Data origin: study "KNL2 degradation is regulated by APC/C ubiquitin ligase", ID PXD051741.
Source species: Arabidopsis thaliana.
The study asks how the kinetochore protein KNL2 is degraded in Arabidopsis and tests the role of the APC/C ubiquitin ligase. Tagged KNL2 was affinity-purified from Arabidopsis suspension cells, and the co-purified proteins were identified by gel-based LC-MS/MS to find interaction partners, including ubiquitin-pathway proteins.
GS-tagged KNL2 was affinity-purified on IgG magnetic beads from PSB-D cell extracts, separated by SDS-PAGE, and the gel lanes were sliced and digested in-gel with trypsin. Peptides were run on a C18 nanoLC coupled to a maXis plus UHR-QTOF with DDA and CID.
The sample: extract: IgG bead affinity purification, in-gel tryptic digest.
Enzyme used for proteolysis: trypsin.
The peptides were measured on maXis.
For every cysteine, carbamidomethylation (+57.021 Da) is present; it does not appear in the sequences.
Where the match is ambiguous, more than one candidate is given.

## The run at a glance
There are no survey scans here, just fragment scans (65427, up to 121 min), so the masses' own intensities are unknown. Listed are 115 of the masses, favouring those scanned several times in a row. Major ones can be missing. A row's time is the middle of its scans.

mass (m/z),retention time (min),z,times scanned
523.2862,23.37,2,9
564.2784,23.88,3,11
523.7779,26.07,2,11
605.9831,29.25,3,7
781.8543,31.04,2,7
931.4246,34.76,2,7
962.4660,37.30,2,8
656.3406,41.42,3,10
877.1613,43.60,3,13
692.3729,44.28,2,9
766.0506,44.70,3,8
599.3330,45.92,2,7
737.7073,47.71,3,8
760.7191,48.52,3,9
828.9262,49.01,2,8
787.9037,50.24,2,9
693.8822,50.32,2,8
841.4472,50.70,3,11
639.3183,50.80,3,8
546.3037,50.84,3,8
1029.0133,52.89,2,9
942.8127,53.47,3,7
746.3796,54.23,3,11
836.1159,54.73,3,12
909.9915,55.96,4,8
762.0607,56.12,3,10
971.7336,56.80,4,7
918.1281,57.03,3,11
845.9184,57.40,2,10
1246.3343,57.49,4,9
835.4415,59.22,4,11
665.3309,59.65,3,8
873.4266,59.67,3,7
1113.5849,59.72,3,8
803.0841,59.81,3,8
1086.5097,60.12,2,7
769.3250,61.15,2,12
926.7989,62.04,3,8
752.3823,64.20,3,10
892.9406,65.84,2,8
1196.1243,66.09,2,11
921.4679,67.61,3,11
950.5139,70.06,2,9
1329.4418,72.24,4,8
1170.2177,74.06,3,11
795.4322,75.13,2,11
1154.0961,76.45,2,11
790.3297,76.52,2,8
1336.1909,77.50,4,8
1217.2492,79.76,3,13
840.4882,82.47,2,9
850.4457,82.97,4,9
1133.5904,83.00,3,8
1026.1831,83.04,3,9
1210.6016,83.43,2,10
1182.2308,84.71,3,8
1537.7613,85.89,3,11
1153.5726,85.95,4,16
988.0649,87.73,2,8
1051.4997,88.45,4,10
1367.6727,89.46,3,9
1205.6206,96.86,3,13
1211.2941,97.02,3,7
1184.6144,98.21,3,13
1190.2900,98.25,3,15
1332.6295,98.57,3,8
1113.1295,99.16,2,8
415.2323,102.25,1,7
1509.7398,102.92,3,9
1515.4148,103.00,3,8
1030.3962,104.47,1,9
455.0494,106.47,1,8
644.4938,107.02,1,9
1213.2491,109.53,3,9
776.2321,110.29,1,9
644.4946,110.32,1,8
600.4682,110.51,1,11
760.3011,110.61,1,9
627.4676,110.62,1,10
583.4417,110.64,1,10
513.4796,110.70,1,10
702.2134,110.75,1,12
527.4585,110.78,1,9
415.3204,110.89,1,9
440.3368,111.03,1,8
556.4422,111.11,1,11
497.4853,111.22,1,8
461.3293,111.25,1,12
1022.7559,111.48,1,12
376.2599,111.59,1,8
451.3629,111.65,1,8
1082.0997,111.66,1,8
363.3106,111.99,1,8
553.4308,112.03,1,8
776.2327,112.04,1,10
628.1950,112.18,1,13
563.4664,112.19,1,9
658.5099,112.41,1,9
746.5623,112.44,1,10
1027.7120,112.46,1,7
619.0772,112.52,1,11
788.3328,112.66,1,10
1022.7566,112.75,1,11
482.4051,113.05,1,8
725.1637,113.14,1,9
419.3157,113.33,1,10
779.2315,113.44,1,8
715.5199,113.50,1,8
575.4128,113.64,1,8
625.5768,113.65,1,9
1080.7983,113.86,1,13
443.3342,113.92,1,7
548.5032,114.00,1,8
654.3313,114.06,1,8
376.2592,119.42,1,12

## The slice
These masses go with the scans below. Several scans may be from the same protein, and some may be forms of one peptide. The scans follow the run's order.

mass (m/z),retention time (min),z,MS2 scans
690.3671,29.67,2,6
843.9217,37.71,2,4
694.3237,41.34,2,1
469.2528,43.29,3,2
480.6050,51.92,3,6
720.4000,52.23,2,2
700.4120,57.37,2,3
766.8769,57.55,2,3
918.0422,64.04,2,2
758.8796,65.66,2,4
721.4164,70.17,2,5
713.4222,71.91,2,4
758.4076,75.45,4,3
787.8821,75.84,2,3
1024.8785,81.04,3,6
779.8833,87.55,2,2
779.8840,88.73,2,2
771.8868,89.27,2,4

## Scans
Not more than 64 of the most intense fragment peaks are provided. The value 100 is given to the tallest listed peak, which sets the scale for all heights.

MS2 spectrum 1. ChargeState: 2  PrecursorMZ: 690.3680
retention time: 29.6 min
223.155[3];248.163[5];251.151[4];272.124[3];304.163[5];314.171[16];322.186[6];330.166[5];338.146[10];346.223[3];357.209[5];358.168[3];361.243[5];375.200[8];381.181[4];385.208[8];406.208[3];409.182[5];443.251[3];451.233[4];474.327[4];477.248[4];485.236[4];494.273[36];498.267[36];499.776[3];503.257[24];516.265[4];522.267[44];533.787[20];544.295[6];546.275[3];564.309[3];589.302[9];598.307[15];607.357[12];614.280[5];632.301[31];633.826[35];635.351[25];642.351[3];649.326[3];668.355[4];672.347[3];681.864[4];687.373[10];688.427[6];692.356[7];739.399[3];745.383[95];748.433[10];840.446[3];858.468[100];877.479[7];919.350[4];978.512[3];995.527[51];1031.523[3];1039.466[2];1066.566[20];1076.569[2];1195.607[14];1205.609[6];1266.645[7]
Likeliest peptide: IAEAHLLEQAER
Assignment confidence: 99%
Alternative assignments: none close
From: Ribonuclease TUDOR 1 (TSN1, Q8VZG7)
Peak annotations:
223.155 → int HL-28
251.151 → int HL
272.124 → int AEA
304.163 → y2
314.171 → b3
322.186 → int AHL
338.146 → int EAH
358.168 → y3-17
375.200 → y3
385.208 → b4
409.182 → int AEAH
451.233 → int EAHL
494.273 → a5
498.267 → y8(2+)
503.257 → y4
522.267 → b5
533.787 → y9(2+)
589.302 → y10-18(2+)
598.307 → y10(2+)
607.357 → a6
632.301 → y5
633.826 → y11(2+)
635.351 → b6
745.383 → y6
748.433 → b7
858.468 → y7
877.479 → b8
995.527 → y8
1066.566 → y9
1076.569 → b10
1195.607 → y10
1205.609 → b11
1266.645 → y11

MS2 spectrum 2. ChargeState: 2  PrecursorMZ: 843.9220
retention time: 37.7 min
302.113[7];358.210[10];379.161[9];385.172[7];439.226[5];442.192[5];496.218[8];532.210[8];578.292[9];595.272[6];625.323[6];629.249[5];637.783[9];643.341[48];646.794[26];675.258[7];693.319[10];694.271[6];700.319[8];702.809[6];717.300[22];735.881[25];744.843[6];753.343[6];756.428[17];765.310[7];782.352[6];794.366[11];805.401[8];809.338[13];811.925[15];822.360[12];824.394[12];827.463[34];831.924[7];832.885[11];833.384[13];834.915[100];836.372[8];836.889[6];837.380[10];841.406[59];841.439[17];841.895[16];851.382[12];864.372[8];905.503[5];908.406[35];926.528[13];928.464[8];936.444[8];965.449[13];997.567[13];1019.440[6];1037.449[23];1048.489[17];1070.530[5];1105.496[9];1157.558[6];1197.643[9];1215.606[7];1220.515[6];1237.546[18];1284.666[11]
Likeliest peptide: ESPAM[Oxidation]HITDLTVSAAK
Assignment confidence: 90%
Alternative assignments: none close
From: Ribonuclease TUDOR 1 (TSN1, Q8VZG7)
Peak annotations:
358.210 → y4-18
385.172 → b4
532.210 → b5
735.881 → y14(2+)
782.352 → b7
811.925 → precursor-64(2+)
834.915 → precursor-18(2+)
905.503 → y9
1284.666 → y12-18

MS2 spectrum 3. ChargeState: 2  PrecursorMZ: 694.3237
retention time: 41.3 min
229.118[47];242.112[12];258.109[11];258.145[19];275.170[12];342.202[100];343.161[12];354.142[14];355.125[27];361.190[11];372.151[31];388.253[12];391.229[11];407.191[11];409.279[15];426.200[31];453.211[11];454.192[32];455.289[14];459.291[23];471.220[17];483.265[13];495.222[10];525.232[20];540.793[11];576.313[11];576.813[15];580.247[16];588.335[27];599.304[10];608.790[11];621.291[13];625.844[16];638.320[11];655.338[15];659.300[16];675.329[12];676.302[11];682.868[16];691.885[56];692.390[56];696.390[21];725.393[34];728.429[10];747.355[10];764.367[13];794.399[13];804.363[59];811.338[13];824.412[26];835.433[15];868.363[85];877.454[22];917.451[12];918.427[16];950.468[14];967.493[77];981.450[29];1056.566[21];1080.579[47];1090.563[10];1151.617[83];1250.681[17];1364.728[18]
Likeliest peptide: TGTFLGSM[Oxidation]WESR
Assignment confidence: 90%
Alternative assignments: none close
From: Ribonuclease TUDOR 1 (TSN1, Q8VZG7)
Peak annotations:
242.112 → b3-18
407.191 → b4
804.363 → y7-64
811.338 → y6
868.363 → y7
917.451 → y8-64
981.450 → y8

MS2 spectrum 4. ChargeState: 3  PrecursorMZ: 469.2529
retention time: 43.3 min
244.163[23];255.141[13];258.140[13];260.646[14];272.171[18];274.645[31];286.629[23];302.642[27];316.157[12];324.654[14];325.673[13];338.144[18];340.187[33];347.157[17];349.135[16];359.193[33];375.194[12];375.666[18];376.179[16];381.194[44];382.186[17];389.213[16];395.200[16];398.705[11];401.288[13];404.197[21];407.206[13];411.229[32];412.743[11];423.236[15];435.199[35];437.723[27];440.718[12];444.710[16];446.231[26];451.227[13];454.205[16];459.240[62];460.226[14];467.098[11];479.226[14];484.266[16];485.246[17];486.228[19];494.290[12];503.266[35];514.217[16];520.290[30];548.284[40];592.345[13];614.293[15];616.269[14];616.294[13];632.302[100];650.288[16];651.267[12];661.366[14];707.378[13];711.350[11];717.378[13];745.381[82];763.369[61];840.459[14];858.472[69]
Against scan 1, this peptide measures about 26.02 Da heavier. Recurring here: scan 1's y3, y4, y5, y6 and y7. Moved by the same mass: that scan's b3 to 340.187, b4 to 411.229, b5 to 548.284, b6 to 661.366.
Likeliest peptide: [Delta:H(2)C(2)]-IAEAHLLEQAER
Assignment confidence: 90%
Alternative assignments: none close
From: Ribonuclease TUDOR 1 (TSN1, Q8VZG7)
Peak annotations:
274.645 → b5(2+)
338.144 → int EAH
340.187 → b3
375.194 → y3
411.229 → b4
485.246 → y4-18
486.228 → y4-17
503.266 → y4
520.290 → a5
548.284 → b5
614.293 → y5-18
632.302 → y5
661.366 → b6
745.381 → y6
840.459 → y7-18
858.472 → y7

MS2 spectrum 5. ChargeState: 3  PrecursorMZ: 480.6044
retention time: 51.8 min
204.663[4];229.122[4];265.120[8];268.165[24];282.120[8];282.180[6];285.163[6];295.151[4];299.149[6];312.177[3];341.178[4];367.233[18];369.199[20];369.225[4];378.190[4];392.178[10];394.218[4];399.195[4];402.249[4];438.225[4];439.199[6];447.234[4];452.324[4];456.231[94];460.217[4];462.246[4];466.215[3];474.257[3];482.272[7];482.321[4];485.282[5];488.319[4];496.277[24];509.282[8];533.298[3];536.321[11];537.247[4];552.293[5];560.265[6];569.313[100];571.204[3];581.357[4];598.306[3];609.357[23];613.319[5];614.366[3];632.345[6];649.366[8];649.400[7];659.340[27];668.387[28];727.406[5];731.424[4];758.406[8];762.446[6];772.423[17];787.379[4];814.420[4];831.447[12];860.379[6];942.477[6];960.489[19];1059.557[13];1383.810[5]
Likeliest peptide: IPAVVEYVLSGHR
Assignment confidence: 99%
Alternative assignments: none close
From: Ribonuclease TUDOR 1 (TSN1, Q8VZG7)
Peak annotations:
268.165 → int PAV
282.120 → int SGH
282.180 → b3
285.163 → y5(2+)
295.151 → y2-17
312.177 → y2
367.233 → int PAVV
369.199 → y3
438.225 → y4-18
456.231 → y4
496.277 → int PAVVE
552.293 → y5-17
569.313 → y5
609.357 → b6
659.340 → int PAVVEY
668.387 → y6
772.423 → b7
814.420 → y7-17
831.447 → y7
942.477 → y8-18
960.489 → y8
1059.557 → y9

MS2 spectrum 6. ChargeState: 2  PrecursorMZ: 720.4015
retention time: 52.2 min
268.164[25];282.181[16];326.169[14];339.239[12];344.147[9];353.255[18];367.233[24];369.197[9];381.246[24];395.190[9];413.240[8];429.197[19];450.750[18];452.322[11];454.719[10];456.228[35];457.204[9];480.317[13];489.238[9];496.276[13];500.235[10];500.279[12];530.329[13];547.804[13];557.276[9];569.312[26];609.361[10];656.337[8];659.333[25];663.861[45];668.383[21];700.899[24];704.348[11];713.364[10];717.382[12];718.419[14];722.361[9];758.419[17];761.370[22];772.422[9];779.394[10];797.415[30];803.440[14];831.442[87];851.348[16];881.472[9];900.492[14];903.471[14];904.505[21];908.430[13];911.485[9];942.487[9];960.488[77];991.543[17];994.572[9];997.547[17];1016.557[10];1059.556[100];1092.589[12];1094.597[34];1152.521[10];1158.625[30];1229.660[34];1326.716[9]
The same neutral mass as scan 5, in a different charge state and at about the same time. Recurring here: scan 5's b7, y3, y4, y5, y6, y7, y8 and y9.
Likeliest peptide: IPAVVEYVLSGHR
Assignment confidence: 99%
Alternative assignments: none close
From: Ribonuclease TUDOR 1 (TSN1, Q8VZG7)
Peak annotations:
268.164 → int PAV
282.181 → b3
353.255 → a4
367.233 → int PAVV
369.197 → y3
381.246 → b4
452.322 → a5
456.228 → y4
480.317 → b5
496.276 → int PAVVE
569.312 → y5
609.361 → b6
663.861 → y12(2+)
668.383 → y6
772.422 → b7
831.442 → y7
942.487 → y8-18
960.488 → y8
1059.556 → y9
1158.625 → y10
1229.660 → y11
1326.716 → y12
Likely interfering peptide: SLFTSSSSILLER [z=2] - y4 530.329, y8 904.505, y9 991.543, y10 1092.589

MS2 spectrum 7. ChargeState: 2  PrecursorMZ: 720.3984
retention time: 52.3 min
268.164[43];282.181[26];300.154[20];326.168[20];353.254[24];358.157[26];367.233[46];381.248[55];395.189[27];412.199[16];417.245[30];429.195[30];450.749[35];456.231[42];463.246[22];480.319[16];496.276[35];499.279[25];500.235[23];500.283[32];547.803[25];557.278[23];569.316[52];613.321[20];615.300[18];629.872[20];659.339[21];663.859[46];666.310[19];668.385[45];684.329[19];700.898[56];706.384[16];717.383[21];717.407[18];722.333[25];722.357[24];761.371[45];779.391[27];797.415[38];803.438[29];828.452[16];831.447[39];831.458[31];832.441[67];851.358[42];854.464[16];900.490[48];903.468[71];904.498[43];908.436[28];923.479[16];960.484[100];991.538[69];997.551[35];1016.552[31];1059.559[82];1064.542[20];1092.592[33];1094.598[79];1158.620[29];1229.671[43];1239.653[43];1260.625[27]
Same precursor as scan 6 and at about the same time. Shared peaks include scan 6's y5, y6, y7, y8, y9, y10, y11 and y12(2+).
Likeliest peptide: IPAVVEYVLSGHR
Assignment confidence: 90%
Alternative assignments: none close
From: Ribonuclease TUDOR 1 (TSN1, Q8VZG7)
Peak annotations:
268.164 → int PAV
282.181 → b3
353.254 → a4
367.233 → int PAVV
381.248 → b4
456.231 → y4
480.319 → b5
496.276 → int PAVVE
569.316 → y5
659.339 → int PAVVEY
663.859 → y12(2+)
668.385 → y6
831.447 → y7
960.484 → y8
1059.559 → y9
1158.620 → y10
1229.671 → y11

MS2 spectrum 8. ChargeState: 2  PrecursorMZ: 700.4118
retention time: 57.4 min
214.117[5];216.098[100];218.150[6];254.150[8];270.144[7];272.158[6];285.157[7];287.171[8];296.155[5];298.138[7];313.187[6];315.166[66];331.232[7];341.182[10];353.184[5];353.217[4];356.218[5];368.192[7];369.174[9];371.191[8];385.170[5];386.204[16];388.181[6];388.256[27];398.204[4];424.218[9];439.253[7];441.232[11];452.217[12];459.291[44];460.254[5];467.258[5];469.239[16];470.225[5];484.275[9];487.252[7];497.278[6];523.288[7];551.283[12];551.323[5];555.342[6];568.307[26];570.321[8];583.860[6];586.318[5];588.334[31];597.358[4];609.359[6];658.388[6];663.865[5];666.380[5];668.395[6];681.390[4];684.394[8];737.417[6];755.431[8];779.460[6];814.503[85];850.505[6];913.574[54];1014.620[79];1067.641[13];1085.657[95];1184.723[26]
Likeliest peptide: TNVATVLLEAGLAK
Assignment confidence: 99%
Alternative assignments: none close
From: Ribonuclease TUDOR 1 (TSN1, Q8VZG7)
Peak annotations:
214.117 → int NV
216.098 → b2
218.150 → y2
254.150 → int VAT-18
272.158 → int VAT
285.157 → int NVA
287.171 → a3
298.138 → b3-17
313.187 → int AGLA
315.166 → b3
331.232 → y3
356.218 → int LLE
368.192 → b4-18
369.174 → b4-17
371.191 → int LEAG
386.204 → b4
388.256 → y4
459.291 → y5
469.239 → b5-18
470.225 → b5-17
487.252 → b5
568.307 → b6-18
570.321 → y6-18
583.860 → y12-18(2+)
586.318 → b6
588.334 → y6
681.390 → b7-18
684.394 → y7-17
814.503 → y8
913.574 → y9
1014.620 → y10
1067.641 → y11-18
1085.657 → y11
1184.723 → y12

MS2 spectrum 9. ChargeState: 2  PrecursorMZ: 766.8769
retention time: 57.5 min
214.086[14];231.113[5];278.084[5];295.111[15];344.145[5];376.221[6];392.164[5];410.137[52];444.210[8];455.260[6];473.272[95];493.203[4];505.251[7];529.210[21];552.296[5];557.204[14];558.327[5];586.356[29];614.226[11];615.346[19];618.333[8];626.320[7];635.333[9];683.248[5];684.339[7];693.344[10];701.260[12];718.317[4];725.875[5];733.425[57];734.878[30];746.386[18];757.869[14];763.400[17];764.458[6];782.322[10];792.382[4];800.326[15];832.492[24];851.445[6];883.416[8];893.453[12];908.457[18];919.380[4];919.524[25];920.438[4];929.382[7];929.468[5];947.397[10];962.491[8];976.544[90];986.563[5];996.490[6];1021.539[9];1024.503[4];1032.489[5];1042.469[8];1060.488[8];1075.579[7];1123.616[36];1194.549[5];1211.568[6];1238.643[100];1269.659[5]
Likeliest peptide: FM[Oxidation]DFGSVFLPSAAK
Assignment confidence: 99%
Alternative assignments: none close
From: Ribonuclease TUDOR 1 (TSN1, Q8VZG7)
Peak annotations:
231.113 → b2-64
295.111 → b2
376.221 → y4
410.137 → b3
455.260 → y5-18
473.272 → y5
529.210 → a4
557.204 → b4
586.356 → y6
614.226 → b5
683.248 → b6-18
684.339 → y13-18(2+)
693.344 → y13(2+)
701.260 → b6
733.425 → y7
734.878 → precursor-64(2+)
757.869 → precursor-18(2+)
782.322 → b7-18
800.326 → b7
832.492 → y8
919.524 → y9
929.382 → b8-18
947.397 → b8
976.544 → y10
1032.489 → a9
1042.469 → b9-18
1060.488 → b9
1123.616 → y11
1238.643 → y12

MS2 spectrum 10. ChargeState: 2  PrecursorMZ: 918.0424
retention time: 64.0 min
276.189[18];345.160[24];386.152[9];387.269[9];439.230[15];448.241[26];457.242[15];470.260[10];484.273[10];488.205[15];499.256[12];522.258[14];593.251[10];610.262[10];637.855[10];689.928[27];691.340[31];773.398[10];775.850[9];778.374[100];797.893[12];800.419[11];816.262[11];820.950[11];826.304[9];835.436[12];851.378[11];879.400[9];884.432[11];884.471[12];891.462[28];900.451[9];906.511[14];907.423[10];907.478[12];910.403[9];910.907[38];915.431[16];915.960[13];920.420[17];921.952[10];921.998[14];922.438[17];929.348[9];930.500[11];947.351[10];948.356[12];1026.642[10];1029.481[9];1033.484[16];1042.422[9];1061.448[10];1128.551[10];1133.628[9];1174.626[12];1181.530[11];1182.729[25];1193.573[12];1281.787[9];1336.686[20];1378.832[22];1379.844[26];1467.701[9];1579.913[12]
Likeliest peptide: IAGSQPVGVNIAELVLVR
Assignment confidence: 85%
Alternative assignments: none close
From: Ribonuclease TUDOR 1 (TSN1, Q8VZG7)
Peak annotations:
387.269 → y3
439.230 → b5-18
457.242 → b5
689.928 → y13(2+)
1026.642 → y9
1182.729 → y11
1281.787 → y12
1378.832 → y13
1379.844 → y13+i

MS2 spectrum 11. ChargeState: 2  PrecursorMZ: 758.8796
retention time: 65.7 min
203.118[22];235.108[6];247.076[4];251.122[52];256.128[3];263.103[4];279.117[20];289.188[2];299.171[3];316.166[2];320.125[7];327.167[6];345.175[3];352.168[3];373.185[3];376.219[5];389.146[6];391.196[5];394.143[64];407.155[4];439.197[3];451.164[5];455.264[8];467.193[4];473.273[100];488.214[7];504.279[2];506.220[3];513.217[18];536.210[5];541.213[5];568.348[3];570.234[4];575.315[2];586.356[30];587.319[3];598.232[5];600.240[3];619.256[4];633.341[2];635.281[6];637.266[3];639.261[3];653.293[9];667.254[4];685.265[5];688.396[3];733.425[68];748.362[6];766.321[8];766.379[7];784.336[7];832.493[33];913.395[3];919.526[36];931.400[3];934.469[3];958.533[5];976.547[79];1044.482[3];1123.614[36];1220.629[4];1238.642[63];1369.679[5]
Compared with scan 9, the neutral mass is about 15.99 Da lighter. Recurring here: scan 9's y5, y6, y7, y8, y9, y10, y11 and y12. Shifted by that mass: scan 9's b2 to 279.117, b3 to 394.143, b4 to 541.213, b5 to 598.232, b6 to 685.265.
Likeliest peptide: FMDFGSVFLPSAAK
Assignment confidence: 99%
Alternative assignments: none close
From: Ribonuclease TUDOR 1 (TSN1, Q8VZG7)
Peak annotations:
235.108 → int DF-28
247.076 → int MD
251.122 → a2
256.128 → int PSA
263.103 → int DF
279.117 → b2
289.188 → y3
320.125 → int DFG
327.167 → int PSAA
376.219 → y4
391.196 → int FGSV
394.143 → b3
407.155 → int DFGS
451.164 → int MDFG
455.264 → y5-18
473.273 → y5
513.217 → a4
541.213 → b4
568.348 → y6-18
570.234 → a5
586.356 → y6
598.232 → b5
667.254 → b6-18
685.265 → b6
733.425 → y7
766.321 → b7-18
784.336 → b7
832.493 → y8
913.395 → b8-18
919.526 → y9
931.400 → b8
958.533 → y10-18
976.547 → y10
1044.482 → b9
1123.614 → y11
1220.629 → y12-18
1238.642 → y12
1369.679 → y13

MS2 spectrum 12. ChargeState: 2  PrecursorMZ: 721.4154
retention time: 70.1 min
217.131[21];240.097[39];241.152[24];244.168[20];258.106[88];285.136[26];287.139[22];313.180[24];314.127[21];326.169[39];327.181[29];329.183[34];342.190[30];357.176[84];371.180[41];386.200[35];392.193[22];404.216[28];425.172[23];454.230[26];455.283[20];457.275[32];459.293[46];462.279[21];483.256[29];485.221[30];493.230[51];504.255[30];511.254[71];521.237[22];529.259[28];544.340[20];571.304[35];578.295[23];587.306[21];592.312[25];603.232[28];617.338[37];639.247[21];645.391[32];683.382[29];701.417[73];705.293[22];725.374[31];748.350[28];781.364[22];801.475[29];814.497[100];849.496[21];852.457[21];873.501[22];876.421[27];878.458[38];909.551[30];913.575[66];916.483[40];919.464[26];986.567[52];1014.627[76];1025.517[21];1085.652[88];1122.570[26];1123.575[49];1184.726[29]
Relative to scan 8, this peptide measures about 42.01 Da heavier. Recurring here: that scan's y5, y8, y9, y10, y11 and y12. Shifted by that mass: that scan's b2 to 258.106, b3 to 357.176, b5 to 529.259.
Likeliest peptide: [Acetyl]-TNVATVLLEAGLAK
Assignment confidence: 90%
Alternative assignments: none close
From: Ribonuclease TUDOR 1 (TSN1, Q8VZG7)
Peak annotations:
240.097 → b2-18
258.106 → b2
329.183 → a3
357.176 → b3
386.200 → int NVAT
455.283 → int VLLE
459.293 → y5
511.254 → b5-18
529.259 → b5
571.304 → y6-17
701.417 → y7
814.497 → y8
913.575 → y9
1014.627 → y10
1085.652 → y11
1184.726 → y12

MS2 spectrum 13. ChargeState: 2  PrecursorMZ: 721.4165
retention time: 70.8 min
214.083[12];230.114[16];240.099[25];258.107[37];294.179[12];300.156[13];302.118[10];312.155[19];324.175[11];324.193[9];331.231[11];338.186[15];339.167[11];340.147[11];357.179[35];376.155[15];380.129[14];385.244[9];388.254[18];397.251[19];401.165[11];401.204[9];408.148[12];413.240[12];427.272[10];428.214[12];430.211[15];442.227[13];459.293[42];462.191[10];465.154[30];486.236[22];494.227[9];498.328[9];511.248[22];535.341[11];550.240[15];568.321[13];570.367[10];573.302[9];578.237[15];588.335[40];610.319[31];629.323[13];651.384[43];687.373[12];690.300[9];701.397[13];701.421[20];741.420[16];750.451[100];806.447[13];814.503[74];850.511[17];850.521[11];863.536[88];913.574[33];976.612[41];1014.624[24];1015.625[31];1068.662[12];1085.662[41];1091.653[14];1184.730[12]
Same precursor as scan 12. Recurring here: that scan's b3, y5, y7, y8, y9, y10, y11 and y12.
Likeliest peptide: [Acetyl]-TNVATVLLEAGLAK
Assignment confidence: 85%
Alternative assignments: none close
From: Ribonuclease TUDOR 1 (TSN1, Q8VZG7)
Peak annotations:
230.114 → a2
240.099 → b2-18
258.107 → b2
331.231 → y3
339.167 → b3-18
340.147 → b3-17
357.179 → b3
385.244 → int ATVL
388.254 → y4
428.214 → b4
459.293 → y5
511.248 → b5-18
588.335 → y6
610.319 → b6-18
701.421 → y7
741.420 → b7
814.503 → y8
913.574 → y9
1014.624 → y10
1085.662 → y11
1184.730 → y12

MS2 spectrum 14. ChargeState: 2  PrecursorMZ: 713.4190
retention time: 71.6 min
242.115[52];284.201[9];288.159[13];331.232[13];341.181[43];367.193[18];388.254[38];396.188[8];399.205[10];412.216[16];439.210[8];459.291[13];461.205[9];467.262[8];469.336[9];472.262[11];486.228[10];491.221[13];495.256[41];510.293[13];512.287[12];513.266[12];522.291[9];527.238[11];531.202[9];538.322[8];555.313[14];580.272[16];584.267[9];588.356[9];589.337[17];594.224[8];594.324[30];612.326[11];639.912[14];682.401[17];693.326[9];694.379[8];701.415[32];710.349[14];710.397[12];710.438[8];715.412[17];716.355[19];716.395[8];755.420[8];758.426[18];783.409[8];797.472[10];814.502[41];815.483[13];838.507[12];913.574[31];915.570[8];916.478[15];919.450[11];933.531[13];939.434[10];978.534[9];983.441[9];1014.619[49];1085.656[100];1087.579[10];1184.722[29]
Against scan 8, this peptide measures about 26.01 Da heavier. Shared peaks include scan 8's y3, y4, y5, y8, y9, y10, y11 and y12. Moved by the same mass: that scan's b2 to 242.115, b3 to 341.181, b4 to 412.216, b5 to 513.266, b6 to 612.326.
Likeliest peptide: [Delta:H(2)C(2)]-TNVATVLLEAGLAK
Assignment confidence: 85%
Alternative assignments: none close
From: Ribonuclease TUDOR 1 (TSN1, Q8VZG7)
Peak annotations:
242.115 → b2
331.232 → y3
341.181 → b3
388.254 → y4
412.216 → b4
459.291 → y5
495.256 → b5-18
513.266 → b5
594.324 → b6-18
612.326 → b6
701.415 → y7
797.472 → y8-17
814.502 → y8
838.507 → b8
913.574 → y9
1014.619 → y10
1085.656 → y11
1184.722 → y12

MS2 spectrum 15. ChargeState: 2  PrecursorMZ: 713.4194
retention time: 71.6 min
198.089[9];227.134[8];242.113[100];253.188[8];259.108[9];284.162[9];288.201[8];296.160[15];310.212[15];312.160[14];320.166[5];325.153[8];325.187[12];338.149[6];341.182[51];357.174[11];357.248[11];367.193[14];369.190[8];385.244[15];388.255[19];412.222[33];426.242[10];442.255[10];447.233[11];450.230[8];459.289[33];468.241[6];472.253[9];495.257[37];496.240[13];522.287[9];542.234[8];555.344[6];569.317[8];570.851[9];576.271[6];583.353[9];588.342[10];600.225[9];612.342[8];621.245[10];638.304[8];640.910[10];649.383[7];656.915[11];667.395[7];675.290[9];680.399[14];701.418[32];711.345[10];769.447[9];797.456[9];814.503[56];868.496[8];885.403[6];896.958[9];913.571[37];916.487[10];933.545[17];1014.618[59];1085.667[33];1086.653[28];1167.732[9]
The same precursor as scan 14 and at about the same time. Recurring here: scan 14's b3, b4, y4, y5, y7, y8, y9 and y10.
Likeliest peptide: [Delta:H(2)C(2)]-TNVATVLLEAGLAK
Assignment confidence: 90%
Alternative assignments: none close
From: Ribonuclease TUDOR 1 (TSN1, Q8VZG7)
Peak annotations:
242.113 → b2
341.182 → b3
385.244 → int ATVL
388.255 → y4
412.222 → b4
459.289 → y5
495.257 → b5-18
496.240 → b5-17
701.418 → y7
814.503 → y8
913.571 → y9
1014.618 → y10

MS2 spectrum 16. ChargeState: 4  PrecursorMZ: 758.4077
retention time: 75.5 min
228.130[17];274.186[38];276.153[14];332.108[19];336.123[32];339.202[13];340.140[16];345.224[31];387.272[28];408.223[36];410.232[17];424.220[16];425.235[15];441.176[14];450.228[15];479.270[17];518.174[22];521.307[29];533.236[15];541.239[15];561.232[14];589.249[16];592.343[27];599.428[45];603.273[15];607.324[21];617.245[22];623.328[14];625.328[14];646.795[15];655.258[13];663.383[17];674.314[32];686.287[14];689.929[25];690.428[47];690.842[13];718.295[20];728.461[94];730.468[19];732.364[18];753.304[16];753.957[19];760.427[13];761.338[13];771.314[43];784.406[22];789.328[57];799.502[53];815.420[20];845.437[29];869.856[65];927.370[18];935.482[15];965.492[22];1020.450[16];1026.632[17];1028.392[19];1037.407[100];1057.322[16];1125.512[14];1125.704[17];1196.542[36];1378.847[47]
Relative to scan 10, this peptide measures about 1195.53 Da heavier. The peaks in common include scan 10's y3, y9, y13 and y13(2+).
Likeliest peptide: ADSDEVTAPPAAAIAGSQPVGVNIAELVLVR
Assignment confidence: 99%
Alternative assignments: none close
From: Ribonuclease TUDOR 1 (TSN1, Q8VZG7)
Peak annotations:
274.186 → y2
332.108 → int SDE
387.272 → y3
408.223 → int PPAAA
518.174 → b5
521.307 → int PPAAAI
589.249 → a6
599.428 → y5
617.245 → b6
689.929 → y13(2+)
718.295 → b7
728.461 → y6
753.957 → y14(2+)
761.338 → a8
771.314 → b8-18
789.328 → b8
799.502 → y7
1026.632 → y9
1125.512 → b12
1125.704 → y10
1196.542 → b13
1378.847 → y13

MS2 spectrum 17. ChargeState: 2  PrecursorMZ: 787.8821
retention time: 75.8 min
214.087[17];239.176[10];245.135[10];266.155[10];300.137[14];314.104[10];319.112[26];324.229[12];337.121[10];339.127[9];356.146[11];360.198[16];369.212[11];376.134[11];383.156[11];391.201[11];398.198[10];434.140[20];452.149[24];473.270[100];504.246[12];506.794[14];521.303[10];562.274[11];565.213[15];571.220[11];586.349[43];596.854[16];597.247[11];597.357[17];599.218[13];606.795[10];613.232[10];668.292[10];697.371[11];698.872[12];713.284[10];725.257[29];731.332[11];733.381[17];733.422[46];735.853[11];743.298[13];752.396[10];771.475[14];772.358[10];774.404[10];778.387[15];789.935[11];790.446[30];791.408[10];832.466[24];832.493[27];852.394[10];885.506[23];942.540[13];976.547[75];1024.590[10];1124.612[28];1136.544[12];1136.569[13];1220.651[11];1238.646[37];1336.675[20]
Against scan 9, this peptide measures about 42.01 Da heavier. The peaks in common include that scan's y5, y7, y8, y10 and y12. Moved by the same mass: that scan's b2 to 337.121, b3 to 452.149, b4 to 599.218.
Likeliest peptide: [Acetyl]-FM[Oxidation]DFGSVFLPSAAK
Assignment confidence: 85%
Alternative assignments: none close
From: Ribonuclease TUDOR 1 (TSN1, Q8VZG7)
Peak annotations:
319.112 → b2-18
337.121 → b2
369.212 → int LPSA
391.201 → int FGSV
434.140 → b3-18
452.149 → b3
473.270 → y5
571.220 → a4
599.218 → b4
725.257 → b6-18
733.422 → y7
832.493 → y8
976.547 → y10
1238.646 → y12

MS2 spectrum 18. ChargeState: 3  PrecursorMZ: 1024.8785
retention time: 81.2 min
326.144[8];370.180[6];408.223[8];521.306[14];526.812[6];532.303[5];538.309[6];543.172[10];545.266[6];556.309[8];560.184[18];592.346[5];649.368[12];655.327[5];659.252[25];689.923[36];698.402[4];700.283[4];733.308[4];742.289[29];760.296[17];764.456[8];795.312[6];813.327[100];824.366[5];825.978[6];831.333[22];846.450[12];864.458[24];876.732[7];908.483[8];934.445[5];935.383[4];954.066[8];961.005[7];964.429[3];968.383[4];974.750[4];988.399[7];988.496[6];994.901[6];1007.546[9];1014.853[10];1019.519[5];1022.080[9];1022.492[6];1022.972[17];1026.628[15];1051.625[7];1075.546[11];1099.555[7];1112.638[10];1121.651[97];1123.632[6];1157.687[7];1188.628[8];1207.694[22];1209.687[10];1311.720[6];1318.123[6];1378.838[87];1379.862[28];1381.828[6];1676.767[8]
Likeliest peptide: [Acetyl]-ADSDEVTAPPAAAIAGSQPVGVNIAELVLVR
Assignment confidence: 40%
Alternative assignments: none close
From: Ribonuclease TUDOR 1 (TSN1, Q8VZG7), if the peptide is right
Peak annotations:
408.223 → int PPAAA
521.306 → int PPAAAI
560.184 → b5
659.252 → b6
689.923 → y13(2+)
742.289 → b7-18
760.296 → b7
813.327 → b8-18
825.978 → y16(2+)
831.333 → b8
1026.628 → y9
1112.638 → y23-18(2+)
1121.651 → y23(2+)
1207.694 → y25(2+)
1378.838 → y13
1676.767 → b18-18

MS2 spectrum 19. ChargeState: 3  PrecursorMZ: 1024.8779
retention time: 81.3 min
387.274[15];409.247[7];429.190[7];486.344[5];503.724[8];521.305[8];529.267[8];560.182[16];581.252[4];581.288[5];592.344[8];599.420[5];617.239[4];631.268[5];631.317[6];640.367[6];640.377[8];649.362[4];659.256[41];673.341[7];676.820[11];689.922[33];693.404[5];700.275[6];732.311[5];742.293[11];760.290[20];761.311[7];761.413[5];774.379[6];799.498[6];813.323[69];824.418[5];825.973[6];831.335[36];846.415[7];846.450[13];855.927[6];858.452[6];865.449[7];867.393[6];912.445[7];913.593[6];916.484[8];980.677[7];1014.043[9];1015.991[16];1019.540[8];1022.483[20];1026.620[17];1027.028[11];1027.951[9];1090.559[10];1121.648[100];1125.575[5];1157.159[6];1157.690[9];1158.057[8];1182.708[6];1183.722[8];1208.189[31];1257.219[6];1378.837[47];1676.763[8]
Likeliest peptide: [Acetyl]-ADSDEVTAPPAAAIAGSQPVGVNIAELVLVR
Assignment confidence: 40%
Alternative assignments: none close
From: Ribonuclease TUDOR 1 (TSN1, Q8VZG7), if the peptide is right
Peak annotations:
387.274 → y3
486.344 → y4
521.305 → int PPAAAI
560.182 → b5
599.420 → y5
659.256 → b6
689.922 → y13(2+)
742.293 → b7-18
760.290 → b7
799.498 → y7
813.323 → b8-18
825.973 → y16(2+)
831.335 → b8
1026.620 → y9
1121.648 → y23(2+)
1157.159 → y24(2+)
1182.708 → y11
1183.722 → y11+i
1257.219 → y26(2+)
1378.837 → y13
1676.763 → b18-18

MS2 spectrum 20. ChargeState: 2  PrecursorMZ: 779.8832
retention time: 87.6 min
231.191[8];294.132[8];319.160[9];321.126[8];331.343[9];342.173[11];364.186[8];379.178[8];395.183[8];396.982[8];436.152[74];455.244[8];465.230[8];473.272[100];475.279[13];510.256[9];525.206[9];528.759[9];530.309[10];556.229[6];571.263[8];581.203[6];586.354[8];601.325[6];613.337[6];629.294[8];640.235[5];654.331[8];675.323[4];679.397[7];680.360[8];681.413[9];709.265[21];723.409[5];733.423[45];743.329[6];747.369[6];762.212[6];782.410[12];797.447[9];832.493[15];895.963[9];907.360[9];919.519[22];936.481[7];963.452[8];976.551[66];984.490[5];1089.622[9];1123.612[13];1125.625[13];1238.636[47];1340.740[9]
Compared with scan 9, this peptide measures about 26.01 Da heavier. The peaks in common include scan 9's y5, y6, y7, y8, y9, y10, y11 and y12. Moved by the same mass: scan 9's b2 to 321.126, b3 to 436.152, b5 to 640.235.
Likeliest peptide: [Delta:H(2)C(2)]-FM[Oxidation]DFGSVFLPSAAK
Assignment confidence: 90%
Alternative assignments: none close
From: Ribonuclease TUDOR 1 (TSN1, Q8VZG7)
Peak annotations:
321.126 → b2
436.152 → b3
473.272 → y5
586.354 → y6
640.235 → b5
709.265 → b6-18
733.423 → y7
832.493 → y8
919.519 → y9
976.551 → y10
1123.612 → y11
1238.636 → y12

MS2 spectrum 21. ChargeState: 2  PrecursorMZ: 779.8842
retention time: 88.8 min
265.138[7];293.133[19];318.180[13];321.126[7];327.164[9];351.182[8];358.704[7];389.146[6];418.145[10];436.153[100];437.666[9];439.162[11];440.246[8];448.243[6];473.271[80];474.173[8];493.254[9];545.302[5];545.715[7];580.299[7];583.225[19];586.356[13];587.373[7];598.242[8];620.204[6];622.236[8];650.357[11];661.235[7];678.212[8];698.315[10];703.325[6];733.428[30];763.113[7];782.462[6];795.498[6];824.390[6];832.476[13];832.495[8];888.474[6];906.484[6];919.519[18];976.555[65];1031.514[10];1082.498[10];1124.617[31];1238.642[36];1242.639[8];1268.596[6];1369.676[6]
Against scan 17, this peptide measures about 16.00 Da lighter. Shared peaks include scan 17's y5, y7, y8, y10 and y12. Moved by the same mass: that scan's b2 to 321.126, b3 to 436.153, b4 to 583.225.
Likeliest peptide: [Acetyl]-FMDFGSVFLPSAAK
Assignment confidence: 85%
Alternative assignments: none close
From: Ribonuclease TUDOR 1 (TSN1, Q8VZG7)
Peak annotations:
293.133 → a2
321.126 → b2
327.164 → int PSAA
358.704 → y7-17(2+)
418.145 → b3-18
436.153 → b3
473.271 → y5
583.225 → b4
586.356 → y6
622.236 → b5-18
733.428 → y7
832.495 → y8
919.519 → y9
976.555 → y10
1238.642 → y12
1369.676 → y13

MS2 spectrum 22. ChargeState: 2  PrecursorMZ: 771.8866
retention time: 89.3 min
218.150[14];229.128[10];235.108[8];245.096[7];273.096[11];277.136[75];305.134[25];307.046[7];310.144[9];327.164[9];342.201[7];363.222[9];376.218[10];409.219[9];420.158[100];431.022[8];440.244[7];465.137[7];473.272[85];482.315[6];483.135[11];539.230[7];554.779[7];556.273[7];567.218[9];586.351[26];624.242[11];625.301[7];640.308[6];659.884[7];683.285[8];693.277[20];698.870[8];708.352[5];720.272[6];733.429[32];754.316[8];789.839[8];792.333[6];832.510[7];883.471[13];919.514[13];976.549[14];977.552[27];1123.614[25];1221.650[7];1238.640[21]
Relative to scan 20, the neutral mass is about 15.99 Da lighter. The peaks in common include scan 20's y5, y6, y7, y9, y10, y11 and y12. Shifted by that mass: scan 20's b2 to 305.134, b3 to 420.158, b5 to 624.242.
Likeliest peptide: [Delta:H(2)C(2)]-FMDFGSVFLPSAAK
Assignment confidence: 85%
Alternative assignments: none close
From: Ribonuclease TUDOR 1 (TSN1, Q8VZG7)
Peak annotations:
218.150 → y2
277.136 → a2
305.134 → b2
327.164 → int PSAA
376.218 → y4
420.158 → b3
473.272 → y5
539.230 → a4
567.218 → b4
586.351 → y6
624.242 → b5
693.277 → b6-18
733.429 → y7
792.333 → b7-18
919.514 → y9
976.549 → y10
1123.614 → y11
1238.640 → y12

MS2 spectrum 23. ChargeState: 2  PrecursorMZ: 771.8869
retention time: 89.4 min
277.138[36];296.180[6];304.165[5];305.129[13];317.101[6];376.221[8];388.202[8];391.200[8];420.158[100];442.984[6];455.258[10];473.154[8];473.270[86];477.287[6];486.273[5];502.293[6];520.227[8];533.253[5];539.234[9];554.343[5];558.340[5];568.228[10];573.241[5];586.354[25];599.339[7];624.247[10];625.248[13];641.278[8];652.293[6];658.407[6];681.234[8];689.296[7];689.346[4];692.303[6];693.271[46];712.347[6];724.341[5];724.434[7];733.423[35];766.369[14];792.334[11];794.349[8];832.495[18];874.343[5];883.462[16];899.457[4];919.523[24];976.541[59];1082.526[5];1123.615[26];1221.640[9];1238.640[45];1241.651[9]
The same precursor as scan 22 and at about the same time. The peaks in common include that scan's y4, y5, y6, y7, y9, y10, y11 and y12.
Likeliest peptide: [Delta:H(2)C(2)]-FMDFGSVFLPSAAK
Assignment confidence: 85%
Alternative assignments: none close
From: Ribonuclease TUDOR 1 (TSN1, Q8VZG7)
Peak annotations:
277.138 → a2
305.129 → b2
376.221 → y4
391.200 → int FGSV
420.158 → b3
455.258 → y5-18
473.270 → y5
586.354 → y6
624.247 → b5
693.271 → b6-18
733.423 → y7
792.334 → b7-18
832.495 → y8
919.523 → y9
976.541 → y10
1123.615 → y11
1238.640 → y12

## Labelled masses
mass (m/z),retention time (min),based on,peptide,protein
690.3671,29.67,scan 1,IAEAHLLEQAER,TSN1
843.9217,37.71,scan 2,ESPAM[Oxidation]HITDLTVSAAK,TSN1
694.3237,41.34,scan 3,TGTFLGSM[Oxidation]WESR,TSN1
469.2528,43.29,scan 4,[Delta:H(2)C(2)]-IAEAHLLEQAER,TSN1
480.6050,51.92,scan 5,IPAVVEYVLSGHR,TSN1
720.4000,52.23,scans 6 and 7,IPAVVEYVLSGHR,TSN1
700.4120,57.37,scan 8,TNVATVLLEAGLAK,TSN1
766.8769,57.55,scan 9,FM[Oxidation]DFGSVFLPSAAK,TSN1
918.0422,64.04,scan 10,IAGSQPVGVNIAELVLVR,TSN1
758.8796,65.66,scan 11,FMDFGSVFLPSAAK,TSN1
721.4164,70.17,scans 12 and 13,[Acetyl]-TNVATVLLEAGLAK,TSN1
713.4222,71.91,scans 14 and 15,[Delta:H(2)C(2)]-TNVATVLLEAGLAK,TSN1
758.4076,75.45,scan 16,ADSDEVTAPPAAAIAGSQPVGVNIAELVLVR,TSN1
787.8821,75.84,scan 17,[Acetyl]-FM[Oxidation]DFGSVFLPSAAK,TSN1
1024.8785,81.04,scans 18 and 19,[Acetyl]-ADSDEVTAPPAAAIAGSQPVGVNIAELVLVR (only a guess),"TSN1, if the peptide is right"
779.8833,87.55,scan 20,[Delta:H(2)C(2)]-FM[Oxidation]DFGSVFLPSAAK,TSN1
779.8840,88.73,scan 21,[Acetyl]-FMDFGSVFLPSAAK,TSN1
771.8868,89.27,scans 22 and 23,[Delta:H(2)C(2)]-FMDFGSVFLPSAAK,TSN1

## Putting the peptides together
- Scans 1, 2, 3, 4, 5, 6, 7, 8, 9, 10, 11, 12, 13, 14, 15, 16, 17, 20, 21, 22 and 23: 8 peptides of Ribonuclease TUDOR 1 (TSN1, Q8VZG7). These scans cover residues 475-519, 559-574, 589-601, 656-681 and 691-702 of its 991 residues. Scans 18 and 19 may belong here too.